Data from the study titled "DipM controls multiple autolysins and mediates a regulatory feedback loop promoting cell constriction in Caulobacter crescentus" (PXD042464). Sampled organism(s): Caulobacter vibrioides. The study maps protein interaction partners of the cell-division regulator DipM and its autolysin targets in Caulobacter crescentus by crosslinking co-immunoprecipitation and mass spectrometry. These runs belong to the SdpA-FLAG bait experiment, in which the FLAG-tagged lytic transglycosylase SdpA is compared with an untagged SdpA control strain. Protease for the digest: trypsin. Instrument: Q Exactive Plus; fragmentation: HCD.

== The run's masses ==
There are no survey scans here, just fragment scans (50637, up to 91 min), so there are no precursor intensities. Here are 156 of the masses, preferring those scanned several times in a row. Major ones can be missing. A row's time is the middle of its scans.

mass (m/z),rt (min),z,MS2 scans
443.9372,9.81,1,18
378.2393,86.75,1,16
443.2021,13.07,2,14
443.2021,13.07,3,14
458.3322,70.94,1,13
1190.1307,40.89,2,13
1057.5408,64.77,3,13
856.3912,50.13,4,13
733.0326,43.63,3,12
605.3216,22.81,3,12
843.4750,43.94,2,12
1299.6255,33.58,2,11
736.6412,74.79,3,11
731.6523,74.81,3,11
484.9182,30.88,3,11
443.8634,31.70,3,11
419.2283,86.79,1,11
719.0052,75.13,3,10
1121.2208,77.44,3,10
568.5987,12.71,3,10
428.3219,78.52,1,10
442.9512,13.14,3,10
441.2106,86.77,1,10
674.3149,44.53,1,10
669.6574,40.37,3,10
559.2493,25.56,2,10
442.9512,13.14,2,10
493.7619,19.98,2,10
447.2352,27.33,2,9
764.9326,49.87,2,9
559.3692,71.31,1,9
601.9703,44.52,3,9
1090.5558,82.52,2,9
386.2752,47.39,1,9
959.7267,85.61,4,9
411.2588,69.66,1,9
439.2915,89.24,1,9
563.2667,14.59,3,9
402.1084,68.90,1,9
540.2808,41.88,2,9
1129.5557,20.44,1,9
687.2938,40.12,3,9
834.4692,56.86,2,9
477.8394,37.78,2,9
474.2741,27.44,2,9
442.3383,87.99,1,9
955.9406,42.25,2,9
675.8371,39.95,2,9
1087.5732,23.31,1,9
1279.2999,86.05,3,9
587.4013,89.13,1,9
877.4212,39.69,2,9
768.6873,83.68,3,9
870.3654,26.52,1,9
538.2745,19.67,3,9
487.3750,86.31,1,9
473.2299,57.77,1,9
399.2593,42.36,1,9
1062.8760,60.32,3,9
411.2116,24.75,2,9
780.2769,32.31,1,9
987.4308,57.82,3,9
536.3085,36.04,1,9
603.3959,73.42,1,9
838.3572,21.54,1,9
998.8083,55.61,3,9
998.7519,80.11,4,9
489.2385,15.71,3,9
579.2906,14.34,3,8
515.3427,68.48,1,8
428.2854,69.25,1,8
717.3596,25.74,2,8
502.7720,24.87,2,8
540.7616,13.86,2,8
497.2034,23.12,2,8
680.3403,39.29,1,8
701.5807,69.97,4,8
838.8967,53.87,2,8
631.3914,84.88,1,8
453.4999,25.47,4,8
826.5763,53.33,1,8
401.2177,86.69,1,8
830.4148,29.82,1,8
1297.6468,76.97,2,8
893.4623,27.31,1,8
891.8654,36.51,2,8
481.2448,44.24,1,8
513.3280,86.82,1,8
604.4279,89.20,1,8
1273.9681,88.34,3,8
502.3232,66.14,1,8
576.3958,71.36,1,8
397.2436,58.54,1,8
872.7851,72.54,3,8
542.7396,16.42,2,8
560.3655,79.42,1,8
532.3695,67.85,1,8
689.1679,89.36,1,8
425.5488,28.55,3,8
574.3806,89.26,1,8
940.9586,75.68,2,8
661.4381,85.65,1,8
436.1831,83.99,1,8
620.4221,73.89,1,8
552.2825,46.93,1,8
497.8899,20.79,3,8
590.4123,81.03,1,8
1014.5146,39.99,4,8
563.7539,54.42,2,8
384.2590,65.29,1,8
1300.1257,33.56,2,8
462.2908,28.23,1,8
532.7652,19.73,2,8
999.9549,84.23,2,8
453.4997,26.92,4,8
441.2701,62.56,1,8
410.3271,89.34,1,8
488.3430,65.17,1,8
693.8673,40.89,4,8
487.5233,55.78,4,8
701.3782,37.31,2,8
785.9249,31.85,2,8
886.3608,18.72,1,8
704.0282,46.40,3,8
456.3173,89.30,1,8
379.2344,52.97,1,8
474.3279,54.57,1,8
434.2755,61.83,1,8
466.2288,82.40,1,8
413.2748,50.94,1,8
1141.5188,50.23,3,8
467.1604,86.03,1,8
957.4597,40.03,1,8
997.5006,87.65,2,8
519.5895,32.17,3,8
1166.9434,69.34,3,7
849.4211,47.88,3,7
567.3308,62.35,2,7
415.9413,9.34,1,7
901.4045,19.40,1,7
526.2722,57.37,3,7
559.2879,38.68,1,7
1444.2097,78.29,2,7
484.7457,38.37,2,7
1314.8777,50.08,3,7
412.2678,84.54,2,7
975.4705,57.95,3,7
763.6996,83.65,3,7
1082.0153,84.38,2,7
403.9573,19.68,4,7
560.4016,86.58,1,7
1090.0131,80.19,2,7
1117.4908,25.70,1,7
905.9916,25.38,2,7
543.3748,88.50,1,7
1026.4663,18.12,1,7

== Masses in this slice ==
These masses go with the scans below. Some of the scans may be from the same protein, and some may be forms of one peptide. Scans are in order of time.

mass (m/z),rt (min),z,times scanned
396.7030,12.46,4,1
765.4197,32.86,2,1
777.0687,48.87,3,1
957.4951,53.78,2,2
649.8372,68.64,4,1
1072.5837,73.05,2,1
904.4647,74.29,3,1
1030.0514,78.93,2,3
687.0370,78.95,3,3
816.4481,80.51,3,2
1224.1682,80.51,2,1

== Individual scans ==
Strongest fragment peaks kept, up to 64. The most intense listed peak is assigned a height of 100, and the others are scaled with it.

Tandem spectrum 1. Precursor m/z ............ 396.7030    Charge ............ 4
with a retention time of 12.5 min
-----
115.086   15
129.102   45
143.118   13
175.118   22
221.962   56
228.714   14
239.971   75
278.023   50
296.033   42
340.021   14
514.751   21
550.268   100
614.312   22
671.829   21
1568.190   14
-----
Peptide candidates:
1. AAVDKAGQYAYRDR, probability 0.90
Protein: Large ribosomal subunit protein bL20 (rplT, B8H308)
Annotated peaks: 115.086 is a2; 175.118 is y1; 514.751 is y8 2+; 550.268 is y9 2+; 614.312 is y10 2+; 671.829 is y11 2+

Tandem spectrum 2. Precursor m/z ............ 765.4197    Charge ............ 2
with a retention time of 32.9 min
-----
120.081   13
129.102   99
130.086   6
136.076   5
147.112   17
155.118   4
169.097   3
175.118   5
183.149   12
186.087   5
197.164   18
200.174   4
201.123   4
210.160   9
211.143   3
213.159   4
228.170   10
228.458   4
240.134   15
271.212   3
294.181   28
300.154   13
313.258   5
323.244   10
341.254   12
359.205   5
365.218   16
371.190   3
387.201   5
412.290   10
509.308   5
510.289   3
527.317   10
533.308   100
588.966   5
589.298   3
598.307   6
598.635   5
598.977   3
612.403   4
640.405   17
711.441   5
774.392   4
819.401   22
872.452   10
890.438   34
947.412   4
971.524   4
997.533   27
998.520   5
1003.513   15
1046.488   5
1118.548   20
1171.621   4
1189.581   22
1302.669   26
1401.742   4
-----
Peptide candidates:
1. KVLADIAGNDPAAFK, probability 0.99
Protein: Large ribosomal subunit protein bL20 (rplT, B8H308)
Annotated peaks: 120.081 is Imm-F; 129.102 is y1-H2O; 130.086 is y1-NH3; 147.112 is y1; 169.097 is int(PA); 200.174 is a2; 210.160 is b2-H2O; 211.143 is b2-NH3; 213.159 is int(VL); 228.170 is b2; 240.134 is int(PAA); 294.181 is y2; 300.154 is int(LAD); 313.258 is a3; 323.244 is b3-H2O; 341.254 is b3; 365.218 is y3; 371.190 is int(ADIA); 387.201 is int(PAAF); 412.290 is b4; 509.308 is b5-H2O; 510.289 is b5-NH3; 527.317 is b5; 533.308 is y5; 612.403 is a6; 640.405 is b6; 711.441 is b7; 819.401 is y8; 890.438 is y9; 997.533 is b10; 1003.513 is y10; 1118.548 is y11; 1189.581 is y12; 1302.669 is y13; 1401.742 is y14

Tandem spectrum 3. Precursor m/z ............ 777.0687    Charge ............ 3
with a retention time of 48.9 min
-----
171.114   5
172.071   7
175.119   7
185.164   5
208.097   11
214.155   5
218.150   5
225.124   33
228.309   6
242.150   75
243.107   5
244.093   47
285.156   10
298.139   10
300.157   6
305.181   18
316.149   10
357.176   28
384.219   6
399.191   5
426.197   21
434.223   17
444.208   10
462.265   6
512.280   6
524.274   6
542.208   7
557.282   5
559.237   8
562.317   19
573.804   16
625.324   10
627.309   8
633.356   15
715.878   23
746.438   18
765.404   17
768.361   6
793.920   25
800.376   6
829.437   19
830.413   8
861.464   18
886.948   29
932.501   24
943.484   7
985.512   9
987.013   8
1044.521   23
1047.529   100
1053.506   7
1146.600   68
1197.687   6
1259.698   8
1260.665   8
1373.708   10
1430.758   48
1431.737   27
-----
Peptide candidates:
1. LQDSLDAGVGNLVDADLAKESAK, probability 0.99
Protein: Flagellin FljK (fljK, P18913) (or a close relative)
Annotated peaks: 172.071 is int(GN); 214.155 is a2; 218.150 is y2; 225.124 is b2-NH3; 242.150 is b2; 244.093 is int(QD); 285.156 is int(GNL); 298.139 is int(DSL-H2O); 300.157 is int(LDA); 305.181 is y3; 316.149 is int(DSL); 357.176 is b3; 426.197 is b4-H2O; 434.223 is y4; 444.208 is b4; 524.274 is y10 2+; 557.282 is b5; 562.317 is y5; 573.804 is y11 2+; 633.356 is y6; 715.878 is y14 2+; 746.438 is y7; 765.404 is y15 2+; 793.920 is y16 2+; 800.376 is b8; 829.437 is y17 2+; 861.464 is y8; 886.948 is y18 2+; 932.501 is y9; 943.484 is y19 2+; 987.013 is y20 2+; 1044.521 is y21 2+; 1047.529 is y10; 1146.600 is y11; 1259.698 is y12; 1373.708 is y13; 1430.758 is y14

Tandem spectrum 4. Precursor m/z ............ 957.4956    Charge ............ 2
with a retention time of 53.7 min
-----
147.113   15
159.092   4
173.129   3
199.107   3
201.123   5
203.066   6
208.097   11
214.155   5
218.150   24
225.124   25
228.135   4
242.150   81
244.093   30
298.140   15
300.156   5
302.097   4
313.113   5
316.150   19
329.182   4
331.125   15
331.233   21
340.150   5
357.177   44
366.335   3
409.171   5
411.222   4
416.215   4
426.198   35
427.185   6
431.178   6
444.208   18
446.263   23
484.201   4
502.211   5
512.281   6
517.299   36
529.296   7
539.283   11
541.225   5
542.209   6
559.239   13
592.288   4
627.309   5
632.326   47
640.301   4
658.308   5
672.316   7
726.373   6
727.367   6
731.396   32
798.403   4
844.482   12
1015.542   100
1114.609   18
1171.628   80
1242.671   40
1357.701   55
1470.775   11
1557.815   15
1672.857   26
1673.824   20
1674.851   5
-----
Against scan 3, this peptide measures about 415.21 Da lighter. Recurring here: scan 3's b2, b3, b4 and y2. Shifted by that mass: scan 3's y5 to 147.113 (y1 here), y7 to 331.233 (y3 here), y8 to 446.263 (y4 here), y9 to 517.299 (y5 here), y10 to 632.326 (y6 here).
Peptide candidates:
1. LQDSLDAGVGNLVDADLAK, probability 0.99
Protein: Flagellin FljK (fljK, P18913) (or a close relative)
Annotated peaks: 147.113 is y1; 201.123 is y2-NH3; 203.066 is int(DS); 214.155 is a2; 218.150 is y2; 225.124 is b2-NH3; 228.135 is int(NL); 242.150 is b2; 244.093 is int(QD); 298.140 is int(DSL-H2O); 300.156 is int(LDA); 302.097 is int(DAD); 313.113 is int(QDS-H2O); 316.150 is int(DSL); 329.182 is a3; 331.125 is int(QDS); 331.233 is y3; 340.150 is b3-NH3; 357.177 is b3; 416.215 is a4; 426.198 is b4-H2O; 427.185 is b4-NH3; 431.178 is int(DSLD); 444.208 is b4; 446.263 is y4; 517.299 is y5; 539.283 is b5-H2O; 632.326 is y6; 672.316 is b6; 731.396 is y7; 844.482 is y8; 1015.542 is y10; 1114.609 is y11; 1171.628 is y12; 1242.671 is y13; 1357.701 is y14; 1470.775 is y15; 1557.815 is y16; 1672.857 is y17

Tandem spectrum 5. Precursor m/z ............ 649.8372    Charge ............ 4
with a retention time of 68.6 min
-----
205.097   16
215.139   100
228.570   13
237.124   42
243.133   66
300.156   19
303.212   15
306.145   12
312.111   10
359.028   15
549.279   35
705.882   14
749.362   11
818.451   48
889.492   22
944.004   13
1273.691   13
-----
Peptide candidates:
1. LEGFTYSQFIHGLDVAGIVMDRK, probability 0.90
Protein: Large ribosomal subunit protein bL20 (rplT, B8H308)
Annotated peaks: 205.097 is int(GF); 215.139 is a2; 243.133 is b2; 300.156 is b3; 303.212 is y2; 306.145 is int(GFT); 549.279 is y4; 705.882 is y13 2+; 818.451 is y7; 889.492 is y8; 1273.691 is y12

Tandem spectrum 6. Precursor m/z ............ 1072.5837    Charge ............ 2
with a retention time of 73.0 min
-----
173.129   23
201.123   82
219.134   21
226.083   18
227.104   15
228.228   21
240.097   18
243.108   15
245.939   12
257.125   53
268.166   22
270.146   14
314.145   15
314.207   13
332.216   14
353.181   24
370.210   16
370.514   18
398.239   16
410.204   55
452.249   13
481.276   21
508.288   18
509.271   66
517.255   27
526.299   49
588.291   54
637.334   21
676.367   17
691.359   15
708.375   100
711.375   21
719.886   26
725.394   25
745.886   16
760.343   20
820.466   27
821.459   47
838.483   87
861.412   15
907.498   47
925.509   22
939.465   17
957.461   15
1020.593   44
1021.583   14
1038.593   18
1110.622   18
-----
Peptide candidates:
1. QQLGVQALSIANQSSSSILSL, probability 0.90
Protein: Flagellin FljK (fljK, P18913) (or a close relative)
Annotated peaks: 201.123 is y2-H2O; 219.134 is y2; 240.097 is b2-NH3; 243.108 is int(NQ); 257.125 is b2; 314.145 is int(ANQ); 314.207 is y3-H2O; 332.216 is y3; 353.181 is b3-NH3; 370.210 is b3; 398.239 is int(QLGV); 410.204 is b4-NH3; 508.288 is b5-H2O; 509.271 is b5-NH3; 526.299 is b5; 637.334 is b6-NH3; 708.375 is b7-NH3; 725.394 is b7; 820.466 is b8-H2O; 821.459 is b8-NH3; 838.483 is b8; 907.498 is b9-H2O; 925.509 is b9; 1020.593 is b10-H2O; 1038.593 is b10

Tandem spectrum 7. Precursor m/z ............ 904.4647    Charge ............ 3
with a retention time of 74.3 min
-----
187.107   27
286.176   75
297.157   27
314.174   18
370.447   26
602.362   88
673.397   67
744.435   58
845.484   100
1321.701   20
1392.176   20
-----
Peptide candidates:
1. SVVVDPAQSSAWYFDTLTAAGATVVR, probability 0.90
Protein: Xaa-pro aminopeptidase (CCNA_01593, A0A0H3C8H0)
Annotated peaks: 187.107 is b2; 286.176 is b3; 297.157 is int(PAQ); 602.362 is y6; 673.397 is y7; 744.435 is y8; 845.484 is y9; 1321.701 is y13

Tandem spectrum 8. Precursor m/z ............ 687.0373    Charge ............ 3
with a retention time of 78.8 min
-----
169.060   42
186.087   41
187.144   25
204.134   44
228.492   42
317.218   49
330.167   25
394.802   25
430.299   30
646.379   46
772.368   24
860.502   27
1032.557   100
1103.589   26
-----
Peptide candidates:
1. GQSTIDVALAAGDTITDLLGK, probability 0.90
Protein: Flagellin FljK (fljK, P18913) (or a close relative)
Annotated peaks: 169.060 is b2-NH3; 186.087 is b2; 204.134 is y2; 317.218 is y3; 330.167 is int(TID); 430.299 is y4; 646.379 is y6; 860.502 is y8; 1032.557 is y10; 1103.589 is y11

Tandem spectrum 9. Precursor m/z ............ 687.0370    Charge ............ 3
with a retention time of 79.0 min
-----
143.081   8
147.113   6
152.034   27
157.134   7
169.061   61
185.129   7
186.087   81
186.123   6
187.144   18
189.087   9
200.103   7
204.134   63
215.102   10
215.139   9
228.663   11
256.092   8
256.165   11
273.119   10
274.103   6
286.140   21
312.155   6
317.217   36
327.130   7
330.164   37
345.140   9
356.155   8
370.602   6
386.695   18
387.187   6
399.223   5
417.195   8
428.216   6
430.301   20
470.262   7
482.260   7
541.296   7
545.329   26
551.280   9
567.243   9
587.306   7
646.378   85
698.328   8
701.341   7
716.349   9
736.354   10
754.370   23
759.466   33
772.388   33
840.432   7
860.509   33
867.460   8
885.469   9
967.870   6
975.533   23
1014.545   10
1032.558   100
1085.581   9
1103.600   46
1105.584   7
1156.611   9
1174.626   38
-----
The same precursor as scan 8 and at about the same time. Shared peaks include that scan's b2, y2, y3, y4, y6, y8, y10 and y11.
Peptide candidates:
1. GQSTIDVALAAGDTITDLLGK, probability 0.99
Protein: Flagellin FljK (fljK, P18913) (or a close relative)
Annotated peaks: 143.081 is int(AA); 147.113 is y1; 157.134 is int(AL-CO); 169.061 is b2-NH3; 185.129 is int(AL); 186.087 is b2; 186.123 is y2-H2O; 187.144 is int(TI-CO); 189.087 is int(ST); 200.103 is int(AAG); 204.134 is y2; 215.102 is int(DV); 215.139 is int(TI); 256.092 is b3-NH3; 256.165 is int(ALA); 273.119 is b3; 274.103 is int(GDT); 286.140 is int(DVA); 312.155 is int(TID-H2O); 317.217 is y3; 330.164 is int(TID); 345.140 is int(AGDT); 356.155 is b4-H2O; 387.187 is int(GDTI); 399.223 is int(IDVA); 417.195 is int(STID); 430.301 is y4; 545.329 is y5; 646.378 is y6; 701.341 is b7; 754.370 is b8-H2O; 759.466 is y7; 772.388 is b8; 860.509 is y8; 867.460 is b9-H2O; 885.469 is b9; 975.533 is y9; 1014.545 is y10-H2O; 1032.558 is y10; 1085.581 is y11-H2O; 1103.600 is y11; 1156.611 is y12-H2O; 1174.626 is y12

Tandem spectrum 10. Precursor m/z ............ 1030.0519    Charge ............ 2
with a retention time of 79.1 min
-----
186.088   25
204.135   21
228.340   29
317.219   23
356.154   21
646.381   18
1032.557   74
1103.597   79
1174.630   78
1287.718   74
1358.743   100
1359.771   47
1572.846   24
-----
Same neutral mass as scan 9, in a different charge state and at about the same time. Recurring here: that scan's b2, y2, y3, y6, y10, y11 and y12.
Peptide candidates:
1. GQSTIDVALAAGDTITDLLGK, probability 0.99
Protein: Flagellin FljK (fljK, P18913) (or a close relative)
Annotated peaks: 186.088 is b2; 204.135 is y2; 317.219 is y3; 356.154 is b4-H2O; 646.381 is y6; 1032.557 is y10; 1103.597 is y11; 1174.630 is y12; 1287.718 is y13; 1358.743 is y14; 1572.846 is y16

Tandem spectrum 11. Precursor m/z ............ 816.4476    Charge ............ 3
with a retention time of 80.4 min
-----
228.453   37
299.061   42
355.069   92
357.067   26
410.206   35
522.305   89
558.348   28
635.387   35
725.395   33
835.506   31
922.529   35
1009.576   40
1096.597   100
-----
Relative to scan 6, the neutral mass is about 303.17 Da heavier. Shared peaks include that scan's b7. Shifted by that mass: scan 6's y2 to 522.305 (y4 here), y3 to 635.387 (y5 here).
Peptide candidates:
1. QQLGVQALSIANQSSSSILSLFR, probability 0.90
Protein: Flagellin FljK (fljK, P18913) (or a close relative)
Annotated peaks: 410.206 is b4-NH3; 522.305 is y4; 635.387 is y5; 725.395 is b7; 835.506 is y7; 922.529 is y8; 1009.576 is y9; 1096.597 is y10

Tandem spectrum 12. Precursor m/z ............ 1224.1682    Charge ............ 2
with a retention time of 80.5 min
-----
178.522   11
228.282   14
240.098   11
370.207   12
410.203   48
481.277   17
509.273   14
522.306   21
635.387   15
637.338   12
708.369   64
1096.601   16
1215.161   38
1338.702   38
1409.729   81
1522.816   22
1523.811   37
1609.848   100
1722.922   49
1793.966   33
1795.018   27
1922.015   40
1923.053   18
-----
The same neutral mass as scan 11, in a different charge state and at about the same time. Recurring here: that scan's y4, y5 and y10.
Peptide candidates:
1. QQLGVQALSIANQSSSSILSLFR, probability 0.99
Protein: Flagellin FljK (fljK, P18913) (or a close relative)
Annotated peaks: 240.098 is b2-NH3; 370.207 is b3; 410.203 is b4-NH3; 509.273 is b5-NH3; 522.306 is y4; 635.387 is y5; 637.338 is b6-NH3; 708.369 is b7-NH3; 1096.601 is y10; 1215.161 is precursor-H2O 2+; 1338.702 is y12; 1409.729 is y13; 1522.816 is y14; 1523.811 is y14 isotope; 1609.848 is y15; 1722.922 is y16; 1793.966 is y17; 1922.015 is y18

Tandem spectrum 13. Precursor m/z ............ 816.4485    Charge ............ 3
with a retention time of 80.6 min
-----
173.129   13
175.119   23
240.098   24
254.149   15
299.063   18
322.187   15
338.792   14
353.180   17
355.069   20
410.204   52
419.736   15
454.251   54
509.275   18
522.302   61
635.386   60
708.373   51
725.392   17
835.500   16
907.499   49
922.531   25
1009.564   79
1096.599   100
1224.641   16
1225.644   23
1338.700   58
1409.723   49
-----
Same neutral mass as scan 12, at another charge and at about the same time. The peaks in common include that scan's y4, y5, y10, y12 and y13.
Peptide candidates:
1. QQLGVQALSIANQSSSSILSLFR, probability 0.99
Protein: Flagellin FljK (fljK, P18913) (or a close relative)
Annotated peaks: 175.119 is y1; 240.098 is b2-NH3; 322.187 is y2; 353.180 is b3-NH3; 410.204 is b4-NH3; 509.275 is b5-NH3; 522.302 is y4; 635.386 is y5; 708.373 is b7-NH3; 725.392 is b7; 835.500 is y7; 907.499 is b9-H2O; 922.531 is y8; 1009.564 is y9; 1096.599 is y10; 1338.700 is y12; 1409.723 is y13

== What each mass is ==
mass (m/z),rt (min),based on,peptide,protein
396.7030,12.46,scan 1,AAVDKAGQYAYRDR,rplT
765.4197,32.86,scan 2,KVLADIAGNDPAAFK,rplT
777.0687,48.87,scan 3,LQDSLDAGVGNLVDADLAKESAK,fljK (or a close relative)
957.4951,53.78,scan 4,LQDSLDAGVGNLVDADLAK,fljK (or a close relative)
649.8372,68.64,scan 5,LEGFTYSQFIHGLDVAGIVMDRK,rplT
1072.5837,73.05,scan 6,QQLGVQALSIANQSSSSILSL,fljK (or a close relative)
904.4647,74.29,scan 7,SVVVDPAQSSAWYFDTLTAAGATVVR,Xaa-pro aminopeptidase (A0A0H3C8H0)
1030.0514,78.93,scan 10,GQSTIDVALAAGDTITDLLGK,fljK (or a close relative)
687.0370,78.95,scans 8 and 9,GQSTIDVALAAGDTITDLLGK,fljK (or a close relative)
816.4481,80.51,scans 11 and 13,QQLGVQALSIANQSSSSILSLFR,fljK (or a close relative)
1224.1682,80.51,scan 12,QQLGVQALSIANQSSSSILSLFR,fljK (or a close relative)

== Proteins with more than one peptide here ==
- Scans 1, 2 and 5: 3 peptides of Large ribosomal subunit protein bL20 (rplT, B8H308). These scans cover residues 37-50 and 71-107 of its 118 residues.
- Scans 3, 4, 6, 8, 9, 10, 11, 12 and 13: 5 peptides of Flagellin FljK (fljK, P18913). These scans cover residues 72-92, 221-243 and 251-273 of its 273 residues. Each could also come from a close relative.